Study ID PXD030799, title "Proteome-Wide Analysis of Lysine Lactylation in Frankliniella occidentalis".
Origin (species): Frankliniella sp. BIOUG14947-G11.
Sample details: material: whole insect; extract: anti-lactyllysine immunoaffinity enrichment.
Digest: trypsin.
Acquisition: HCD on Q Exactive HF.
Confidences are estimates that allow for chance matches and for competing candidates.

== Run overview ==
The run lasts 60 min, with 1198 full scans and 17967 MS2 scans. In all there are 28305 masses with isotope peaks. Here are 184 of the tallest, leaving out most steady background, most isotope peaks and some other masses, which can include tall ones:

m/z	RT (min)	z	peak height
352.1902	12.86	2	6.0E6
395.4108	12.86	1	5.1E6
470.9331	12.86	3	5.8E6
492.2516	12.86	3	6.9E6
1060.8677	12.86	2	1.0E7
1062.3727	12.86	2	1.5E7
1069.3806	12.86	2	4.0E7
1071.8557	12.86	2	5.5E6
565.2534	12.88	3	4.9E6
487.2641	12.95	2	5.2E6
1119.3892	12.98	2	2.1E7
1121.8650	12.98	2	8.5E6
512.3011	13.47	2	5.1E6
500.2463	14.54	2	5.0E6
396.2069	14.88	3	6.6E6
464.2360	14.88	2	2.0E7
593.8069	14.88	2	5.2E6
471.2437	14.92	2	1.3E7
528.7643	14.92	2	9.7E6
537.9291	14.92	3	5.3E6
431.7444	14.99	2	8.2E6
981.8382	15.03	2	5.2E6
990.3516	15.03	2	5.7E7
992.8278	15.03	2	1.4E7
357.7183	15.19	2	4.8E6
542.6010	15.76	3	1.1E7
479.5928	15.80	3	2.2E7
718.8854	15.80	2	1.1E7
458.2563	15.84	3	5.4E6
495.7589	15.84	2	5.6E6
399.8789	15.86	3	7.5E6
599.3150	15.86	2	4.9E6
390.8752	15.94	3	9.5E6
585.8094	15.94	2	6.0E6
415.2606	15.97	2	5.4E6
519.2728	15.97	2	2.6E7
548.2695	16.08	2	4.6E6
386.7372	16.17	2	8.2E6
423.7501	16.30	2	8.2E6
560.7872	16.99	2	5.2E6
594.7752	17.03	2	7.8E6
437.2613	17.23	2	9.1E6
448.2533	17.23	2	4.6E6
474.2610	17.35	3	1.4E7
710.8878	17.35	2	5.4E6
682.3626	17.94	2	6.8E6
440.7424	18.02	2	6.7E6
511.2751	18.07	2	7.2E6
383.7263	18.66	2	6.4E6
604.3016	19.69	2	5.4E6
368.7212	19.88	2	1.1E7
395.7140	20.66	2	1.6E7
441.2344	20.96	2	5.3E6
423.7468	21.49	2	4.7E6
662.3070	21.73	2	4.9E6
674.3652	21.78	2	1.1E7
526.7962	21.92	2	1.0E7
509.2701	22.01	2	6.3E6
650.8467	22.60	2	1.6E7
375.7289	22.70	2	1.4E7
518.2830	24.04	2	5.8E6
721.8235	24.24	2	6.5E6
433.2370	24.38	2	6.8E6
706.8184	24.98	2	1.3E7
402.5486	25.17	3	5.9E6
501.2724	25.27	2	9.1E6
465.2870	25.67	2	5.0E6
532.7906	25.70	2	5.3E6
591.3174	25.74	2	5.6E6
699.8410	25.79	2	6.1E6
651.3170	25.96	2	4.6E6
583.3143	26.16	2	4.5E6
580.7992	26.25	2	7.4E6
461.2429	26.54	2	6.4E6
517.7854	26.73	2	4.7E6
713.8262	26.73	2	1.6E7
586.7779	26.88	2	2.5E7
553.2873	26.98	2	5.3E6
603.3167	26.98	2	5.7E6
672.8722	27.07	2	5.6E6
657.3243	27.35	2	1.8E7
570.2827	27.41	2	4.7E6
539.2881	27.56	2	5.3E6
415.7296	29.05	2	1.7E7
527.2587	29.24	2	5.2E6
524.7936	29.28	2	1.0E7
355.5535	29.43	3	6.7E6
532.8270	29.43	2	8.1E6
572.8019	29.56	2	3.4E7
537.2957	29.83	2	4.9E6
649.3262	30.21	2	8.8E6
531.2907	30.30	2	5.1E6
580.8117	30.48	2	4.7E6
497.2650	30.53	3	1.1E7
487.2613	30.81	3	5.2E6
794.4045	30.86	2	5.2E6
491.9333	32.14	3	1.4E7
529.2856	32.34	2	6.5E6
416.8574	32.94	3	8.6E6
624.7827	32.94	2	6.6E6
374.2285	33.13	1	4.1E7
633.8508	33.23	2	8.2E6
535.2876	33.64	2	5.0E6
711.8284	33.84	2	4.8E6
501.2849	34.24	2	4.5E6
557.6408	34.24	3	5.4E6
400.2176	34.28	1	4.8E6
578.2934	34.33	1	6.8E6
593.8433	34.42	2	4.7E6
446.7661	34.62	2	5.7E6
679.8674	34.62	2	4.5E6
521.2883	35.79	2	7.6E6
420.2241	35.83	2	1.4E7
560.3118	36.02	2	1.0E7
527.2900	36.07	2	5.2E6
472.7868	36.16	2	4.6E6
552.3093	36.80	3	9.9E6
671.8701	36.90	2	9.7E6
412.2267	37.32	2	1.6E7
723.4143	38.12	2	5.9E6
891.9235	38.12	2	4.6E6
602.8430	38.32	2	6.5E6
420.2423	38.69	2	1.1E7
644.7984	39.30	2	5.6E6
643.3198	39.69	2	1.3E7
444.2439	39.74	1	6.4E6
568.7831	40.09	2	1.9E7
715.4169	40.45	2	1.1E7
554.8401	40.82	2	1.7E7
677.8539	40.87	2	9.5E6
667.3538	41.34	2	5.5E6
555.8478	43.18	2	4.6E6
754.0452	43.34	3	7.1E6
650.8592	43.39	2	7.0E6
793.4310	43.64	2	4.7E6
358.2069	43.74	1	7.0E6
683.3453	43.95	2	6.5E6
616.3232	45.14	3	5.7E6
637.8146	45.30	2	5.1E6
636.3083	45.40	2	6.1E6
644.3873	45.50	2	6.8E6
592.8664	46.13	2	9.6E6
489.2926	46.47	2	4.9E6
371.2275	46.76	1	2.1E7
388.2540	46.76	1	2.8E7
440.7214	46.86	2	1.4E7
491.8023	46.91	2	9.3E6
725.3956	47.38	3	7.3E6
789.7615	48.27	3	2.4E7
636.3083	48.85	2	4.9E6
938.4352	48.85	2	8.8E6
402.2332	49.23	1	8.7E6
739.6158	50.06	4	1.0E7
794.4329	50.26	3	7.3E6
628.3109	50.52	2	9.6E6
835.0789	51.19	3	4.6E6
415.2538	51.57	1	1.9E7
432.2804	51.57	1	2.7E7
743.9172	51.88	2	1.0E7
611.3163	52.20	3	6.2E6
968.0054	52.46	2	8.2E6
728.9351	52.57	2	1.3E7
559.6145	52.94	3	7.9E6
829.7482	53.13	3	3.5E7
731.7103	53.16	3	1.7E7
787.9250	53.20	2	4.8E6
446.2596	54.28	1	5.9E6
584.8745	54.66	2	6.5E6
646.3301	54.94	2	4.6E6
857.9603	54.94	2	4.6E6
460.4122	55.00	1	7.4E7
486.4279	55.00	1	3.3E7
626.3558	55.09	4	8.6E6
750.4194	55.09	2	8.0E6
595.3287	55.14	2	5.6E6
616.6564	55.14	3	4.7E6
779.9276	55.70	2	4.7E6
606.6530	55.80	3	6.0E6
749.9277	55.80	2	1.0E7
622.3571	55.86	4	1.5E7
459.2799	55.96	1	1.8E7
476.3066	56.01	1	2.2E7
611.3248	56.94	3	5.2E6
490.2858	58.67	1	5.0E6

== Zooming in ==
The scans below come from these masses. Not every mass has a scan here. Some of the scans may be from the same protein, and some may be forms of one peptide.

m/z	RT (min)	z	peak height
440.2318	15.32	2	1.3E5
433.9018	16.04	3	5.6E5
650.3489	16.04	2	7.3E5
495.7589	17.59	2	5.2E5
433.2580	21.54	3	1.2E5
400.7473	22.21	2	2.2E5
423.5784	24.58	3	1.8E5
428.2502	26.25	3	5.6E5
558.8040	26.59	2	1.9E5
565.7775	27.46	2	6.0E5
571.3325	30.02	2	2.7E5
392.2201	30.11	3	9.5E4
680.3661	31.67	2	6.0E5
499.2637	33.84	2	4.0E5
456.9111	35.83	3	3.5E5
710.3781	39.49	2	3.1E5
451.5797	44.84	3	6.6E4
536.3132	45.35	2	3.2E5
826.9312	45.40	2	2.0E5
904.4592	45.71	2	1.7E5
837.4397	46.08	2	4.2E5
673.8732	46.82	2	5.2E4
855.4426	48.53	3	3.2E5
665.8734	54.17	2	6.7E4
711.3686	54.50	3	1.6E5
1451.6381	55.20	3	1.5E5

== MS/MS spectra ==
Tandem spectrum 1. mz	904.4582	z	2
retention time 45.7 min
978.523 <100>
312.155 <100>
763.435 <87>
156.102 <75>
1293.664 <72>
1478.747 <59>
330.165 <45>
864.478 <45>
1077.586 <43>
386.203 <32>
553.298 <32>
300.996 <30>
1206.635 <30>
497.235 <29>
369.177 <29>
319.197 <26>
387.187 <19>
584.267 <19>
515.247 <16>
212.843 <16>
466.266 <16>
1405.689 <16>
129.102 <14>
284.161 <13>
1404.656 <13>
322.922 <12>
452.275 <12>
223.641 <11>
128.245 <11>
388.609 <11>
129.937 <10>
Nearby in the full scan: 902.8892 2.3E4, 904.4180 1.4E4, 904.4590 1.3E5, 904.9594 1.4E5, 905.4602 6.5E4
Rank 1: EK[Lactyl]GQSEVNTPLSFTAK, probability 90%
Fragment ions:
978.523 y9
312.155 b2-H2O
763.435 y7
1293.664 y12
1478.747 y14
330.165 b2
864.478 y8
1077.586 y10
386.203 int(K[Lactyl]GQ)
553.298 y5
1206.635 y11
497.235 b4-H2O
369.177 b3-H2O
319.197 y3
387.187 b3
584.267 b5-H2O
515.247 b4
466.266 y4
129.102 y1-H2O

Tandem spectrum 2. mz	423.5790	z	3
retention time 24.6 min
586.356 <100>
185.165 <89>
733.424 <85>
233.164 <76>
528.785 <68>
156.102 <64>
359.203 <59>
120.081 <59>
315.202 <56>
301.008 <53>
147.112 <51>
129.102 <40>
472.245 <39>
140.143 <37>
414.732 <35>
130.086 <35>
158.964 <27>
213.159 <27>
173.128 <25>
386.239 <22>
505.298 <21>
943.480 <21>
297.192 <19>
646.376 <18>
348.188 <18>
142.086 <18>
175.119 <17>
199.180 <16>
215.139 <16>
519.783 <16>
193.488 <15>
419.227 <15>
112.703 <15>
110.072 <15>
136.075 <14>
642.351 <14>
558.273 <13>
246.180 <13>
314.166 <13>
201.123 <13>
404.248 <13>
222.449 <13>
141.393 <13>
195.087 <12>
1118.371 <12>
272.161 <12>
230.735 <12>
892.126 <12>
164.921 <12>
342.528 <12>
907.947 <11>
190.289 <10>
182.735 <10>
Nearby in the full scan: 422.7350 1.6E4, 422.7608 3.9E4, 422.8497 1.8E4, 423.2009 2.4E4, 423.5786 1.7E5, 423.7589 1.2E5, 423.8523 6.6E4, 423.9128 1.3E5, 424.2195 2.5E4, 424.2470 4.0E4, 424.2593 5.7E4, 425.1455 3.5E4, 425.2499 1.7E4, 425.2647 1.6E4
Rank 1: VILDK[Carboxymethyl]HTGTVK, probability 75%
Fragment ions:
185.165 a2
528.785 y9++
147.112 y1
129.102 y1-H2O
472.245 y8++
414.732 y7++
130.086 y1-NH3
213.159 b2
386.239 y4-H2O
505.298 y5
943.480 y8
519.783 y9-H2O++
110.072 H immonium
642.351 y6
246.180 y2
404.248 y4

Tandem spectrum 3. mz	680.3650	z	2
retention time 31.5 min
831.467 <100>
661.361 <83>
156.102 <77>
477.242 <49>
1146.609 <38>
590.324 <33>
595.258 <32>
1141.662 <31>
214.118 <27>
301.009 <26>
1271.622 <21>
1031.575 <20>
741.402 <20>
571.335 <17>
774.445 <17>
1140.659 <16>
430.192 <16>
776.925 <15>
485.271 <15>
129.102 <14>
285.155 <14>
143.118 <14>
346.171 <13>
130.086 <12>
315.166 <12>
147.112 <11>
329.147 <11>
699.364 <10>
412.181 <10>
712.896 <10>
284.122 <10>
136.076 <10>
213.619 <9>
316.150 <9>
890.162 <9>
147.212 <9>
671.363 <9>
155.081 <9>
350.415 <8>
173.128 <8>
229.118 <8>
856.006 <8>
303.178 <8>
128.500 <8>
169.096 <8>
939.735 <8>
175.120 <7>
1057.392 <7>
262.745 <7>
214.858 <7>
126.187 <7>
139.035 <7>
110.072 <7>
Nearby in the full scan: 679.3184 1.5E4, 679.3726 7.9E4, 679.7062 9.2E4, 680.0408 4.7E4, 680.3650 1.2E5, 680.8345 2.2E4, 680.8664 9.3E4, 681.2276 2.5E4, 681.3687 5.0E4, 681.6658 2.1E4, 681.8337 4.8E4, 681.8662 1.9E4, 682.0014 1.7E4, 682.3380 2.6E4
Rank 1: VNDK[Lactyl]GIAISSQR, probability 45%; or VNDK[Lactyl]GIALSSQR, probability 45%
Fragment ions (first sequence):
831.467 y8
661.361 y6
477.242 y4
1146.609 y10
590.324 y5
214.118 b2
1031.575 y9
774.445 y7
430.192 int(NDK[Lactyl])
329.147 b3
699.364 b6
316.150 int(DK[Lactyl])
671.363 precursor-H2O++
303.178 y2
175.120 y1

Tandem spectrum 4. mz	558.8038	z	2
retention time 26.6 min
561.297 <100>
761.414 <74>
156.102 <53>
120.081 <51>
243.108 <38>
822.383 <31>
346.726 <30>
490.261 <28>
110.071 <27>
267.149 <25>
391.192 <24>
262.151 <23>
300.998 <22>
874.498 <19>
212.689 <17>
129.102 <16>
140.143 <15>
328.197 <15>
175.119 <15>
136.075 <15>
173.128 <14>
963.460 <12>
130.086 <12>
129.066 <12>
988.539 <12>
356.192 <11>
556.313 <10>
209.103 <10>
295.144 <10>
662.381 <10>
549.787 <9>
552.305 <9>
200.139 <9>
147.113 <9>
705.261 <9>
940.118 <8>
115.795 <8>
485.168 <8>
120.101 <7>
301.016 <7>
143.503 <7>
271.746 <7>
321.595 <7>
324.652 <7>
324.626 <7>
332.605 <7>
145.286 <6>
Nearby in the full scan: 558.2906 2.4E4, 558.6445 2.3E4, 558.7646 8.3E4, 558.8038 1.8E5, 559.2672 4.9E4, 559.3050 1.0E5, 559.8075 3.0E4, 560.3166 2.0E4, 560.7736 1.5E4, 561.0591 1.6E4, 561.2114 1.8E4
Rank 1: GANLK[Lactyl]AVESR, probability 90%
Fragment ions:
561.297 y5
761.414 y6
243.108 b3
490.261 y4
391.192 y3
262.151 y2
874.498 y7
328.197 a4
175.119 y1
129.066 b2
988.539 y8
356.192 b4
556.313 b5

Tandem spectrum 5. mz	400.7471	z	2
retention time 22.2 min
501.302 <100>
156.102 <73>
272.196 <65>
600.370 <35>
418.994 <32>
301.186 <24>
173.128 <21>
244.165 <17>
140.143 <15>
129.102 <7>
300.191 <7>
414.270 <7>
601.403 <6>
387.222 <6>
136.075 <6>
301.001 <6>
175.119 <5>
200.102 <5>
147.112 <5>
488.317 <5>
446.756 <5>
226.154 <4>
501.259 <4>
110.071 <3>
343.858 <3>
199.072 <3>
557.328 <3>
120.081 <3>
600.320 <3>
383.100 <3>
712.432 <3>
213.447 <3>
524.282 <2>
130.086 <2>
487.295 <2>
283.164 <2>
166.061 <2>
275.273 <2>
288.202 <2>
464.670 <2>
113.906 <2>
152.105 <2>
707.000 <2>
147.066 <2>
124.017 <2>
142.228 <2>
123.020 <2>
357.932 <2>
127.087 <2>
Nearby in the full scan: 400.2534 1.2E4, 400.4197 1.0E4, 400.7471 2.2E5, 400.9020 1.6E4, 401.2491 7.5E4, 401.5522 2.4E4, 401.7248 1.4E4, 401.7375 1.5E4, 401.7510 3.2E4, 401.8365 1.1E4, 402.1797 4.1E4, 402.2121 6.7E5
Rank 1: K[Lactyl]VSLGPK, probability 90%
Fragment ions:
501.302 y5
272.196 a2
600.370 y6
301.186 y3
173.128 a1
244.165 y2
129.102 y1-H2O
300.191 b2
414.270 y4
387.222 b3
147.112 y1
226.154 y2-H2O
557.328 b5
130.086 y1-NH3
283.164 b2-NH3

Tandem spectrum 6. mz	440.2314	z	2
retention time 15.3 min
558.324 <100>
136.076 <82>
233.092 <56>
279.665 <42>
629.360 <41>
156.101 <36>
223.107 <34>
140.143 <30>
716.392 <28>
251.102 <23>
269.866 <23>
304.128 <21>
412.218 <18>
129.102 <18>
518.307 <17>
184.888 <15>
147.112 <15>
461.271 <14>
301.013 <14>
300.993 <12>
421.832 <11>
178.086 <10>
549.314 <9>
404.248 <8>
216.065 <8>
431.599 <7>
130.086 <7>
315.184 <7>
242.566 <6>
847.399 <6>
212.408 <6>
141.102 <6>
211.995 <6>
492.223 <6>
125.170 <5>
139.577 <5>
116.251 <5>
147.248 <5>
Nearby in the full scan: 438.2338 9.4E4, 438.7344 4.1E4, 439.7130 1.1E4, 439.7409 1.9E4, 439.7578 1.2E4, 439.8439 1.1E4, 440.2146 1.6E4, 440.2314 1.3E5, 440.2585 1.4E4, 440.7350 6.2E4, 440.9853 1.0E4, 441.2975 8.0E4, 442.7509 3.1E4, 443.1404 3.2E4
Rank 1: YSAPGGK[Lactyl]K, probability 90%
Fragment ions:
558.324 y5
136.076 Y immonium
233.092 b2-H2O
279.665 y5++
629.360 y6
223.107 a2
716.392 y7
251.102 b2
304.128 b3-H2O
412.218 int(PGGK[Lactyl])
129.102 y1-H2O
147.112 y1
461.271 y4
404.248 y3
130.086 y1-NH3
315.184 y6++

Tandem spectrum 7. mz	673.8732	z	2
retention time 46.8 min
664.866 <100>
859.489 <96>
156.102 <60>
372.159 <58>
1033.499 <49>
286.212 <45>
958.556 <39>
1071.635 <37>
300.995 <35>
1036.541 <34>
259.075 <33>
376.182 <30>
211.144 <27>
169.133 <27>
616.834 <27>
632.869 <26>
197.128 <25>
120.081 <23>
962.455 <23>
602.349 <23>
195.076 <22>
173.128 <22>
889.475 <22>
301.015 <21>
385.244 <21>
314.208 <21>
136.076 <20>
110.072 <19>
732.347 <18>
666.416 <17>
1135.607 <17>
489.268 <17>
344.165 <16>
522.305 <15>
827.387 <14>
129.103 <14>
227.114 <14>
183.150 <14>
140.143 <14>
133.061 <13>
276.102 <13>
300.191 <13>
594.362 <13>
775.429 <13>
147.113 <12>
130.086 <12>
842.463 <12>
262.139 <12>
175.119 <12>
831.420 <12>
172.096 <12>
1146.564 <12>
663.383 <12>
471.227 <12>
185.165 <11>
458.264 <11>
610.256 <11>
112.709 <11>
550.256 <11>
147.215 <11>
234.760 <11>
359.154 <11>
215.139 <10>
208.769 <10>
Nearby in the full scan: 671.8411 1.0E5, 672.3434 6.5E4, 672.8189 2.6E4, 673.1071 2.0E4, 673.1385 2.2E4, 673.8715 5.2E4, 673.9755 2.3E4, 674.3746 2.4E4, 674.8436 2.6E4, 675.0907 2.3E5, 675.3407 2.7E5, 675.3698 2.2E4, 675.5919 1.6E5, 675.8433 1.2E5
Rank 1: QM[Oxidation]LVGK[Lactyl]LLNDK, probability 90%
Fragment ions:
664.866 precursor-H2O++
859.489 y7
372.159 b3-NH3
958.556 y8
1071.635 y9
259.075 b2-NH3
376.182 y3
602.349 y5
489.268 y4
129.103 y1-H2O
276.102 b2
147.113 y1
130.086 y1-NH3
842.463 y7-NH3
262.139 y2
471.227 b4-NH3
359.154 y3-NH3

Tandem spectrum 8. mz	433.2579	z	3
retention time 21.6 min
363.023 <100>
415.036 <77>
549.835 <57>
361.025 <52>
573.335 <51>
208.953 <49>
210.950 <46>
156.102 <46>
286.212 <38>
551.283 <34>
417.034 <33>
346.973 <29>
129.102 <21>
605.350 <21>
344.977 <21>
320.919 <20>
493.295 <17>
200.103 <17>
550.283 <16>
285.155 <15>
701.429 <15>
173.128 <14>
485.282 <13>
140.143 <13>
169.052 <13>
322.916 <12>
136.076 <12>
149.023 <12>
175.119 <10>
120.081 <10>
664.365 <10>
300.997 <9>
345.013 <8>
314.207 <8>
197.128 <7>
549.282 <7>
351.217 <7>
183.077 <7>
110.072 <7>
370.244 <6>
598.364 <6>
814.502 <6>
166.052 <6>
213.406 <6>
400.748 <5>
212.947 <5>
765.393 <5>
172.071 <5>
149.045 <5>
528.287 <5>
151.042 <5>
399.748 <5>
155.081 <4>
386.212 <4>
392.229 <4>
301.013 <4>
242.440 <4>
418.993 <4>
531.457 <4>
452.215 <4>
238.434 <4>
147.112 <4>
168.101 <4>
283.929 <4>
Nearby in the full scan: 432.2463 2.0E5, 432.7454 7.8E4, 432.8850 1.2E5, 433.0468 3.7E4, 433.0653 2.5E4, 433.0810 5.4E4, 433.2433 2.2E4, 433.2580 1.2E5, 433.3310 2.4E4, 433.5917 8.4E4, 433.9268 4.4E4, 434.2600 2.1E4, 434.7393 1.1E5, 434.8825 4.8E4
Rank 1: AQLGNIKPTK[Lactyl]R, probability 90%
Fragment ions:
549.835 y9++
573.335 y4
605.350 y10-NH3++
493.295 y8++
200.103 b2
701.429 y5
175.119 y1
351.217 y5++
183.077 b2-NH3

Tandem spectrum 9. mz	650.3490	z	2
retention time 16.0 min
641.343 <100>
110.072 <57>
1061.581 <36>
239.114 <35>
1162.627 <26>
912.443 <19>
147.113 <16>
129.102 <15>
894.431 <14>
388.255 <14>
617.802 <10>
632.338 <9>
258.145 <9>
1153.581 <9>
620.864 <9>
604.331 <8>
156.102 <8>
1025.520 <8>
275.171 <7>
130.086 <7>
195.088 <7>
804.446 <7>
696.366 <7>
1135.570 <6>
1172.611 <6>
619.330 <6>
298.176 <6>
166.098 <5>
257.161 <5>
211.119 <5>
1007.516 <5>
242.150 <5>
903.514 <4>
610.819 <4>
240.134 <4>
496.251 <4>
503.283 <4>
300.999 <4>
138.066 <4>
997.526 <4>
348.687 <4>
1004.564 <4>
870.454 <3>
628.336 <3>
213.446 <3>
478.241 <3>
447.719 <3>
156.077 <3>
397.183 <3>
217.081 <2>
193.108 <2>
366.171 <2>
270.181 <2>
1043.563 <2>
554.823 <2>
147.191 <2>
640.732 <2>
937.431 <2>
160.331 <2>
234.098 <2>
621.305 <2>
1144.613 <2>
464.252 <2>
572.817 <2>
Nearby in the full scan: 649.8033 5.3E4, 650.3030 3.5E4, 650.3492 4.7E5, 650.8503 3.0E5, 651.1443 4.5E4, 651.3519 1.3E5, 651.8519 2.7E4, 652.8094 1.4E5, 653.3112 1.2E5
Rank 1: HTGTVK[Lactyl]TDLQK, probability 90%
Fragment ions:
641.343 precursor-H2O++
110.072 H immonium
1061.581 y9
239.114 b2
1162.627 y10
912.443 b8
147.113 y1
129.102 y1-H2O
894.431 b8-H2O
388.255 y3
258.145 y2-NH3
1153.581 b10
604.331 y5
1025.520 b9
275.171 y2
130.086 y1-NH3
804.446 y6
696.366 b6
1135.570 b10-H2O
257.161 y2-H2O
211.119 a2
1007.516 b9-H2O
242.150 int(LQ)
903.514 y7
496.251 b5
503.283 y4
997.526 a9
348.687 b6++
1004.564 y8
478.241 b5-H2O
447.719 b8-H2O++
397.183 b4
217.081 int(TD)
1043.563 y9-H2O
1144.613 y10-H2O
572.817 y10-H2O++

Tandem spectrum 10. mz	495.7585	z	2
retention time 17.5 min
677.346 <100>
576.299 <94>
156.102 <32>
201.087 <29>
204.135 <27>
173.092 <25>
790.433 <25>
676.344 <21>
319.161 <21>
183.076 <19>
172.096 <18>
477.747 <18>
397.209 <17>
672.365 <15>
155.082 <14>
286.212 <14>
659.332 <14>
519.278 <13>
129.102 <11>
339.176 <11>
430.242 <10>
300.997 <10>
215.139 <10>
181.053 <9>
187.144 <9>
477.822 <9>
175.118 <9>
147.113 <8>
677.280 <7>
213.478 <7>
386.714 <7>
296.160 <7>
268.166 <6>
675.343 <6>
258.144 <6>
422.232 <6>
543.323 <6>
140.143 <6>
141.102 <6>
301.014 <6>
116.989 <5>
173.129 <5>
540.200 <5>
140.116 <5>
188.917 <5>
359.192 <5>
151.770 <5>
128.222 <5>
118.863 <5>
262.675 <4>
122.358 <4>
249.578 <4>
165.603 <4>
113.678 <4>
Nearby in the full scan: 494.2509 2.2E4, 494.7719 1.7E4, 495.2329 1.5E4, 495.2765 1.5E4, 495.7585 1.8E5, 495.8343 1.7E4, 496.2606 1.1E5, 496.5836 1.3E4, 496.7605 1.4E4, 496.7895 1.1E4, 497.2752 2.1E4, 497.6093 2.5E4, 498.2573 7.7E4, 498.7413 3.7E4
Rank 1: EALTGK[Lactyl]DGK, probability 90%
Fragment ions:
677.346 y6
576.299 y5
201.087 b2
204.135 y2
173.092 a2
790.433 y7
319.161 y3
183.076 b2-H2O
397.209 b4-H2O
659.332 y6-H2O
519.278 y4
129.102 y1-H2O
339.176 y6++
215.139 int(LT)
187.144 int(LT-CO)
147.113 y1
386.714 y7-H2O++
296.160 b3-H2O
258.144 int(GK[Lactyl])
422.232 y8-H2O++
359.192 int(TGK[Lactyl])

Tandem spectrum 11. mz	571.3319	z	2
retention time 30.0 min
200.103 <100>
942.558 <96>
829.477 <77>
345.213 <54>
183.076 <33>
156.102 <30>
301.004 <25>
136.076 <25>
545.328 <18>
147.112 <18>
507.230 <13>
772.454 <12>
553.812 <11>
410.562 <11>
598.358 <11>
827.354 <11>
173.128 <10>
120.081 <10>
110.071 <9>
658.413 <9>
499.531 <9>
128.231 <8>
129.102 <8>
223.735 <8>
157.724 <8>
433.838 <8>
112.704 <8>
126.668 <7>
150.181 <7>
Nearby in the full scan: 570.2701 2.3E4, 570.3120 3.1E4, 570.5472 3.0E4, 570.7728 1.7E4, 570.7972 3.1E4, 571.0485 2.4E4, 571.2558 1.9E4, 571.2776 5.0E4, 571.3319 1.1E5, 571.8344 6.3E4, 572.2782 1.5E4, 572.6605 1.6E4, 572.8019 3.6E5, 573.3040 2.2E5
Rank 1: AQLGNIK[Lactyl]PTK, probability 75%
Fragment ions:
200.103 b2
942.558 y8
829.477 y7
345.213 y3
183.076 b2-NH3
545.328 y4
147.112 y1
772.454 y6
658.413 y5
129.102 y1-H2O

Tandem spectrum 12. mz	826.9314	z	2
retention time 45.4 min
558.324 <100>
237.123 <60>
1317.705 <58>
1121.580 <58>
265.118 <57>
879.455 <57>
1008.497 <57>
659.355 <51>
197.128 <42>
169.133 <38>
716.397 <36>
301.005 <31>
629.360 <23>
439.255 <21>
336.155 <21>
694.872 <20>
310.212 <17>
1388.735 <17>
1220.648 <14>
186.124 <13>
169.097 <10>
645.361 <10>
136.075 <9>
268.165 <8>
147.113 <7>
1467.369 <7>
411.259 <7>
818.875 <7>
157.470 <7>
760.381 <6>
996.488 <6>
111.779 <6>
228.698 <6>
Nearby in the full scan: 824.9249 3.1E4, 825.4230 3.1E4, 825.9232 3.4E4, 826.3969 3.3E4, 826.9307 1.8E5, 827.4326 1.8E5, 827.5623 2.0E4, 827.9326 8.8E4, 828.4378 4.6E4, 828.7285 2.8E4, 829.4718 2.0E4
Relative to scan 6, this peptide measures about 773.40 Da heavier. Shared peaks include that scan's y1, y5, y6 and y7.
Rank 1: TYAPVLEYSAPGGK[Lactyl]K, probability 85%
Fragment ions:
558.324 y5
237.123 a2
1317.705 y12
1121.580 y10
265.118 b2
879.455 y8
1008.497 y9
659.355 y12++
197.128 int(PV)
169.133 int(PV-CO)
716.397 y7
629.360 y6
439.255 int(PVLE)
336.155 b3
694.872 y13++
310.212 int(PVL)
1388.735 y13
1220.648 y11
169.097 int(AP)
645.361 b6
136.075 Y immonium
268.165 int(APV)
147.113 y1

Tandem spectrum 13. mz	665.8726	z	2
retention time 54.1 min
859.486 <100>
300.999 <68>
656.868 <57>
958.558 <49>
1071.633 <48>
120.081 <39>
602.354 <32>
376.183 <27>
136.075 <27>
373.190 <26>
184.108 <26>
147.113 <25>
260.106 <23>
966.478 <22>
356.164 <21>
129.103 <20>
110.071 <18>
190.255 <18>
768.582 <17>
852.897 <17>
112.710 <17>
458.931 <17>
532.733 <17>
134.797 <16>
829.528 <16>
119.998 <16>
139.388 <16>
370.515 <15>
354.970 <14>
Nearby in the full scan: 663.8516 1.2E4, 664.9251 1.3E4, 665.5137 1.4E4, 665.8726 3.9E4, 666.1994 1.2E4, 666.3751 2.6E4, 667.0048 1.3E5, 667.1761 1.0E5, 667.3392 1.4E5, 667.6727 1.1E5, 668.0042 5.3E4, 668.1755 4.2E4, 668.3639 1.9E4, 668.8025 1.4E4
Against scan 7, this peptide measures about 16.00 Da lighter. The peaks in common include scan 7's y1, y3, y5, y7, y8 and y9. Moved by the same mass: that scan's b2 to 260.106.
Rank 1: QMLVGK[Lactyl]LLNDK, probability 90%
Fragment ions:
859.486 y7
656.868 precursor-H2O++
958.558 y8
1071.633 y9
602.354 y5
376.183 y3
373.190 b3
147.113 y1
260.106 b2
356.164 b3-NH3
129.103 y1-H2O

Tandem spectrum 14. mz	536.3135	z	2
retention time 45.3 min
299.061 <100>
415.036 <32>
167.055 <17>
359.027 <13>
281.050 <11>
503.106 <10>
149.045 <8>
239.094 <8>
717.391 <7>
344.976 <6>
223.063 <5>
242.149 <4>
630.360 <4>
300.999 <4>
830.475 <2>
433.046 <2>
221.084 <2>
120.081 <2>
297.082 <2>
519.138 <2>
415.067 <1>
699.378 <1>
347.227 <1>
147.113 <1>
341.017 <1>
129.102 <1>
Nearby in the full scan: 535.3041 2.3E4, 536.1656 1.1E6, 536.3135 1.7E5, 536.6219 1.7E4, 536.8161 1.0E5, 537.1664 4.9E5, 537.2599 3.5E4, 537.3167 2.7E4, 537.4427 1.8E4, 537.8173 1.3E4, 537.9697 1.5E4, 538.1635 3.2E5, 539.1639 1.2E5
Rank 1: GALISPWK[Lactyl]K, probability 40%
Fragment ions:
717.391 y5
242.149 b3
630.360 y4
830.475 y6
699.378 y5-H2O
347.227 y2
147.113 y1
129.102 y1-H2O

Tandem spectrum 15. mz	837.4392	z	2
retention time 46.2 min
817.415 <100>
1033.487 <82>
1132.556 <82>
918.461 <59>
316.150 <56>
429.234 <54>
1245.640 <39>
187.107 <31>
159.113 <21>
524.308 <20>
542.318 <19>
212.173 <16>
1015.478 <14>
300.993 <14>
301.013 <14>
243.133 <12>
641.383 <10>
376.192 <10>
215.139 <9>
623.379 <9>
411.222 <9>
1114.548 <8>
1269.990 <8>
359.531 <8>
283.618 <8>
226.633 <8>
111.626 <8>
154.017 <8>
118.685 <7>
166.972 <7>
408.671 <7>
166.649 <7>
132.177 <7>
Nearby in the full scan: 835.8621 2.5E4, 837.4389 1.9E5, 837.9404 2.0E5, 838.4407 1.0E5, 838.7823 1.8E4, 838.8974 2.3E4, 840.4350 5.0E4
Rank 1: SVELLVDTPGSK[Lactyl]SNR, probability 90%
Fragment ions:
817.415 y7
1033.487 y9
1132.556 y10
918.461 y8
316.150 b3
429.234 b4
1245.640 y11
187.107 b2
159.113 a2
524.308 b5-H2O
542.318 b5
1015.478 y9-H2O
243.133 int(EL)
641.383 b6
376.192 y3
215.139 int(EL-CO)
623.379 b6-H2O
411.222 b4-H2O
1114.548 y10-H2O

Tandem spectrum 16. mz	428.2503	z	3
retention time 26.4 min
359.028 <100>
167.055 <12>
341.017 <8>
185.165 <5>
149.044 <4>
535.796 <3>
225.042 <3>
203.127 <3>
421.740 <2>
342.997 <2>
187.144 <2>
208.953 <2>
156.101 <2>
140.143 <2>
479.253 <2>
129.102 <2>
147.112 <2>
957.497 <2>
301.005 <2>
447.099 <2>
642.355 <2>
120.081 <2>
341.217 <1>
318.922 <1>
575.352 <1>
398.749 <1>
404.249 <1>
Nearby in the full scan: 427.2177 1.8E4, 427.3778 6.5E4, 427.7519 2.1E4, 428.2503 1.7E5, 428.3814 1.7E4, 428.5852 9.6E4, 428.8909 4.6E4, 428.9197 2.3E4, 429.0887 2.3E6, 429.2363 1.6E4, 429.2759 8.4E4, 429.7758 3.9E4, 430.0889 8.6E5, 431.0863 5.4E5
Rank 1: VILDK[Lactyl]HTGTVK, probability 40%
Fragment ions:
185.165 a2
535.796 y9++
421.740 y7++
479.253 y8++
129.102 y1-H2O
147.112 y1
957.497 y8
642.355 y6
404.249 y4

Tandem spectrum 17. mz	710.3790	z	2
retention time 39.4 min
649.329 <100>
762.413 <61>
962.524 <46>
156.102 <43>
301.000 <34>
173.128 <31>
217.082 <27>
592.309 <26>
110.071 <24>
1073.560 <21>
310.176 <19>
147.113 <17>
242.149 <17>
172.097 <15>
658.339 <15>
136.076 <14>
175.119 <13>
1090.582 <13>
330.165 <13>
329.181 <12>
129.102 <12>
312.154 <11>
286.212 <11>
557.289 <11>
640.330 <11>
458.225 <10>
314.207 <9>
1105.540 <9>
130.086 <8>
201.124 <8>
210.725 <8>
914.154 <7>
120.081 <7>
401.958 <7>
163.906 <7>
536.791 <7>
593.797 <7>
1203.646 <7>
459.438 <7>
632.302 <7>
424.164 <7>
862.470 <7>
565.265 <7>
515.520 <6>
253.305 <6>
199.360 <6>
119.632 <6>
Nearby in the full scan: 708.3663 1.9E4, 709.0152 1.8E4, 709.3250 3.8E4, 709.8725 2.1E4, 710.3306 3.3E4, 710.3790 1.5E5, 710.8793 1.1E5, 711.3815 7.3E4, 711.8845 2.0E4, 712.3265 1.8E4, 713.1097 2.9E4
Rank 1: TDLQK[Lactyl]LGPNAYK, probability 90%
Fragment ions:
649.329 y6
762.413 y7
962.524 y8
217.082 b2
592.309 y5
1073.560 y9-NH3
310.176 y2
147.113 y1
242.149 int(LQ)
658.339 b5
136.076 Y immonium
1090.582 y9
330.165 b3
329.181 int(QK[Lactyl])
129.102 y1-H2O
312.154 b3-H2O
286.212 int(K[Lactyl]L-CO)
557.289 int(DLQK[Lactyl])
640.330 b5-H2O
458.225 b4
314.207 int(K[Lactyl]L)
130.086 y1-NH3
632.302 y6-NH3

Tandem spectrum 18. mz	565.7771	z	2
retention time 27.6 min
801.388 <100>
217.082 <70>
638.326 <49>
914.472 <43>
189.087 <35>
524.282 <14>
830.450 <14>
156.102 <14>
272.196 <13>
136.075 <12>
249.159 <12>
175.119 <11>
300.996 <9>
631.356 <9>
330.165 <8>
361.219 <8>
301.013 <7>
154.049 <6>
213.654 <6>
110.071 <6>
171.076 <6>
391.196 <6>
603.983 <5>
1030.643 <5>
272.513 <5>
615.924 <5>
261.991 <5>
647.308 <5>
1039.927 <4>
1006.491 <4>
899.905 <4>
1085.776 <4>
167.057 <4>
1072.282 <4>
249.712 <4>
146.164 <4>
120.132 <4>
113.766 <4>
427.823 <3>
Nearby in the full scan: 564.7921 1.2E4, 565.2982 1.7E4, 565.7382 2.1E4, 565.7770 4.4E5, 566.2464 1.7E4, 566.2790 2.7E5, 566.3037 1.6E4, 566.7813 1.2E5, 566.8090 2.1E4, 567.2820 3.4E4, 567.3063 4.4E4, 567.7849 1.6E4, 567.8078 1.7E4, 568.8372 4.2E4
Rank 1: SEIYNYK[Carboxymethyl]R, probability 75%
Fragment ions:
801.388 y5
217.082 b2
638.326 y4
914.472 y6
189.087 a2
524.282 y3
136.075 Y immonium
175.119 y1
330.165 b3
361.219 y2
391.196 int(IYN)

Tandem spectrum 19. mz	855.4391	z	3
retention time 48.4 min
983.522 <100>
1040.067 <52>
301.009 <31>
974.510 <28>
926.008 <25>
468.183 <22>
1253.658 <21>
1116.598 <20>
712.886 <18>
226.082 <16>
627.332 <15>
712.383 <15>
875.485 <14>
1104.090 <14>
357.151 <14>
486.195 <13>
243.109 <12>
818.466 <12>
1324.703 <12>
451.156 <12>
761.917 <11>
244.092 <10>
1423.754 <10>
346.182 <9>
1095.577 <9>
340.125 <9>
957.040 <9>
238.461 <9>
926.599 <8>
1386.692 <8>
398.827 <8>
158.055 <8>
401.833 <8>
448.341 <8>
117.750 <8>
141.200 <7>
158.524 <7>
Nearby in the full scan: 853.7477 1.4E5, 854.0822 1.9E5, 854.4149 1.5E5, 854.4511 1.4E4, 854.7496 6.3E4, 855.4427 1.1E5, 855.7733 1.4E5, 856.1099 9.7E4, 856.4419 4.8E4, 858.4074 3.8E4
Rank 1: ENNQIDTNLVVAHGANLK[Lactyl]AVESR, probability 60%
Fragment ions:
983.522 y18++
1040.067 y19++
974.510 y18-H2O++
926.008 y17++
468.183 b4-H2O
1253.658 y11
1116.598 y10
712.886 y13++ iso1
226.082 b2-H2O
627.332 y11++
712.383 y13++
875.485 y16++
1104.090 y20++
357.151 int(NNQ)
486.195 b4
243.109 int(NQ)
818.466 y15++
1324.703 y12
761.917 y14++
244.092 b2
1423.754 y13
1095.577 y20-NH3++
340.125 b3-H2O

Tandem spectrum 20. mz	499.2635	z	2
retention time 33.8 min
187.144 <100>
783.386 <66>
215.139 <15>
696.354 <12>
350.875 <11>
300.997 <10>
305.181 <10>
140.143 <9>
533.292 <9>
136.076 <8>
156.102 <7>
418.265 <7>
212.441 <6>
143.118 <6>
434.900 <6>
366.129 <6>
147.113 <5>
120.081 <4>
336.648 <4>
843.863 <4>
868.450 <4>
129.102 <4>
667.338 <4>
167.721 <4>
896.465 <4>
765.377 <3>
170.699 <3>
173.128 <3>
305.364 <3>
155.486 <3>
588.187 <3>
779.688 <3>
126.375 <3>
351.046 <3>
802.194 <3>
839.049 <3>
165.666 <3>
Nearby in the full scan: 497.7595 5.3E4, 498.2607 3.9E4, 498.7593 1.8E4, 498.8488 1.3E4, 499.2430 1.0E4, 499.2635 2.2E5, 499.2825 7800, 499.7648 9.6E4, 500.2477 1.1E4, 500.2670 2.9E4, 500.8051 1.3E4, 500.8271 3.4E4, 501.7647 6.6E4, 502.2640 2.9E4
Rank 1: TLSYDLSAK, probability 99%
Fragment ions:
187.144 a2
783.386 y7
215.139 b2
696.354 y6
305.181 y3
533.292 y5
136.076 Y immonium
418.265 y4
366.129 int(SYD)
147.113 y1
129.102 y1-H2O
896.465 y8
765.377 y7-H2O

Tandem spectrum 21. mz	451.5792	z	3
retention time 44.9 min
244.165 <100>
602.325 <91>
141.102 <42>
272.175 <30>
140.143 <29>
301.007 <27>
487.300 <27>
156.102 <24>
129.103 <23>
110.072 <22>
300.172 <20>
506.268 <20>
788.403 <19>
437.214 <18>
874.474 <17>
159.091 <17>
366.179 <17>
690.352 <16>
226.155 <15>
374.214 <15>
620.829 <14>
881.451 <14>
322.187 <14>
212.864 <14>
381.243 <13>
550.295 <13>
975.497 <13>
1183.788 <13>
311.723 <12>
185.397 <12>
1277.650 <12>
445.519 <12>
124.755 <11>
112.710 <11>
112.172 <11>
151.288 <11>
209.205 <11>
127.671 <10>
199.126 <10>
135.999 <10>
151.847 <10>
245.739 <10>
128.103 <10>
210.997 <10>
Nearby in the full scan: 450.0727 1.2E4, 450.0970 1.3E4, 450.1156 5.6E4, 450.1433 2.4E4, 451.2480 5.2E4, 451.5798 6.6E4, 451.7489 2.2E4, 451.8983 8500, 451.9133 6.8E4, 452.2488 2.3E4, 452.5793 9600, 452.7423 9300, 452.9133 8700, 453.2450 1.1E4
Rank 1: LDIHAIMK[Lactyl]DPK, probability 75%
Fragment ions:
244.165 y2
129.103 y1-H2O
110.072 H immonium
506.268 y8++
437.214 int(DIHA)
874.474 y7
366.179 int(DIH)
690.352 y5
226.155 y2-H2O
322.187 int(IHA)
550.295 b5

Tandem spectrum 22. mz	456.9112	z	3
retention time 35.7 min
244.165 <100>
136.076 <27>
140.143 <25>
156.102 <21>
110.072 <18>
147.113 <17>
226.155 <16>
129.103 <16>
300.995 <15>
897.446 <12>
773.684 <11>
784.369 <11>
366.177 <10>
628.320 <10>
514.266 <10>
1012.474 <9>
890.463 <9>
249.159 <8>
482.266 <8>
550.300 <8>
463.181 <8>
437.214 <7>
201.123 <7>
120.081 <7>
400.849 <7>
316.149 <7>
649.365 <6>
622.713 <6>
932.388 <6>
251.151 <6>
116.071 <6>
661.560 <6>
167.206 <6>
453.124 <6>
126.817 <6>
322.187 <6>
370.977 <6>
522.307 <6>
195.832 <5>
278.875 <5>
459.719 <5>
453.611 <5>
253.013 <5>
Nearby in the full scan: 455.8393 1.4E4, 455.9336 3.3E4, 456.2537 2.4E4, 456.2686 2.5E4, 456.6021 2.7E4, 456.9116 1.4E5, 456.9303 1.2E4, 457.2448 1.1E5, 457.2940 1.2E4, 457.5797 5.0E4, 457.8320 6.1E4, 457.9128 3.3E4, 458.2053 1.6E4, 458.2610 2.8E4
Rank 1: LDIHAIM[Oxidation]K[Lactyl]DPK, probability 75%
Fragment ions:
244.165 y2
110.072 H immonium
147.113 y1
226.155 y2-H2O
129.103 y1-H2O
366.177 int(DIH)
628.320 y10++
514.266 y8++
890.463 y7
482.266 y8-CH4SO++
550.300 b5
437.214 int(DIHA)
201.123 a2
322.187 int(IHA)

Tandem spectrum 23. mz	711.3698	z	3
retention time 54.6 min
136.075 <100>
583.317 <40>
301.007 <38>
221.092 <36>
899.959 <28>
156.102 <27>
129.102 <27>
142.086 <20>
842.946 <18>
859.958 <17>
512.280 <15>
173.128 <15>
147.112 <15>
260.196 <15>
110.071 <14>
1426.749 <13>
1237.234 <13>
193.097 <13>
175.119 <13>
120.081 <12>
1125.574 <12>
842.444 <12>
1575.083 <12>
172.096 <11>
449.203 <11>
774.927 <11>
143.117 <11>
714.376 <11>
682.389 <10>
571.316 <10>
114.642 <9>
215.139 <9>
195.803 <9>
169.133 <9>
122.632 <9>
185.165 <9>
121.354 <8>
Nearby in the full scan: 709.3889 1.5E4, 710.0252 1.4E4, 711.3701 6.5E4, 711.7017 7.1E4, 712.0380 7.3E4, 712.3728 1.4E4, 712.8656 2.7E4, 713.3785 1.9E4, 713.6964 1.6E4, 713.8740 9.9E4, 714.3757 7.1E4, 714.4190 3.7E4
Rank 1: YGLDGSITK[Lactyl]DTNLVAHDLK, probability 70%
Fragment ions:
136.075 Y immonium
583.317 y5
221.092 b2
899.959 y16++
129.102 y1-H2O
842.946 y15++ iso1
512.280 y4
147.112 y1
260.196 y2
110.071 H immonium
1426.749 y12
193.097 a2
1125.574 y10
842.444 y15++
449.203 b4
682.389 y6
215.139 int(IT)

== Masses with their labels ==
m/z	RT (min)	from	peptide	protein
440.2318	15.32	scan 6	YSAPGGK[Lactyl]K	Apolipophorins (A0A9C6UD72)
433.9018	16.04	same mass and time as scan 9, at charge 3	HTGTVK[Lactyl]TDLQK	Apolipophorins (A0A9C6UD72)
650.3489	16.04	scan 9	HTGTVK[Lactyl]TDLQK	Apolipophorins (A0A9C6UD72)
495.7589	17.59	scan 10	EALTGK[Lactyl]DGK	Apolipophorins (A0A9C6UD72)
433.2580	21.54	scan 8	AQLGNIKPTK[Lactyl]R	Apolipophorins (A0A9C6UD72)
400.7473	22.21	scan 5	K[Lactyl]VSLGPK	Apolipophorins (A0A9C6UD72)
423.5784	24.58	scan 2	VILDK[Carboxymethyl]HTGTVK (uncertain)	Apolipophorins (A0A9C6UD72), if the peptide is right
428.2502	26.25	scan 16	VILDK[Lactyl]HTGTVK (only a guess)	Apolipophorins (A0A9C6UD72), if the peptide is right
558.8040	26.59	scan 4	GANLK[Lactyl]AVESR	Apolipophorins (A0A9C6UD72)
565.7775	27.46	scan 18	SEIYNYK[Carboxymethyl]R (uncertain)	Apolipophorins (A0A9C6UD72), if the peptide is right
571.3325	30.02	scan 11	AQLGNIK[Lactyl]PTK (uncertain)	Apolipophorins (A0A9C6UD72), if the peptide is right
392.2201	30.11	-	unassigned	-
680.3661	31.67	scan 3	VNDK[Lactyl]GIAISSQR (I or L uncertain)	Apolipophorins (A0A9C6UD72)
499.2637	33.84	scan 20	TLSYDLSAK	Apolipophorins (A0A9C6UD72)
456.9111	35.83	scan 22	LDIHAIM[Oxidation]K[Lactyl]DPK (uncertain)	Apolipophorins (A0A9C6UD72), if the peptide is right
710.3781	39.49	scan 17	TDLQK[Lactyl]LGPNAYK	Apolipophorins (A0A9C6UD72)
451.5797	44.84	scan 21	LDIHAIMK[Lactyl]DPK (uncertain)	Apolipophorins (A0A9C6UD72), if the peptide is right
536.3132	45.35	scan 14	GALISPWK[Lactyl]K (only a guess)	Apolipophorins (A0A9C6UD72), if the peptide is right
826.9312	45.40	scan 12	TYAPVLEYSAPGGK[Lactyl]K	Apolipophorins (A0A9C6UD72)
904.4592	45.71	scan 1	EK[Lactyl]GQSEVNTPLSFTAK	Apolipophorins (A0A9C6UD72)
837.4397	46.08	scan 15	SVELLVDTPGSK[Lactyl]SNR	Apolipophorins (A0A9C6UD72)
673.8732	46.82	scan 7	QM[Oxidation]LVGK[Lactyl]LLNDK	Apolipophorins (A0A9C6UD72)
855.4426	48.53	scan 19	ENNQIDTNLVVAHGANLK[Lactyl]AVESR (uncertain)	Apolipophorins (A0A9C6UD72), if the peptide is right
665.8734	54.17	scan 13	QMLVGK[Lactyl]LLNDK	Apolipophorins (A0A9C6UD72)
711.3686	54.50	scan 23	YGLDGSITK[Lactyl]DTNLVAHDLK (uncertain)	Apolipophorins (A0A9C6UD72), if the peptide is right
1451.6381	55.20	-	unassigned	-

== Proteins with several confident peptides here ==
- Scans 1, 3, 4, 5, 6, 7, 8, 9, 10, 12, 13, 15, 17 and 20: 13 peptides of Apolipophorins (LOC113210405, A0A9C6UD72, Frankliniella occidentalis). These scans cover residues 591-601, 731-737, 924-939, 1013-1027, 1067-1077, 1096-1119, 1179-1196, 1233-1242, 1286-1294 and 1324-1335 of its 3418 residues. Scans 2, 11, 14, 16, 18, 19, 21, 22 and 23 may belong here too.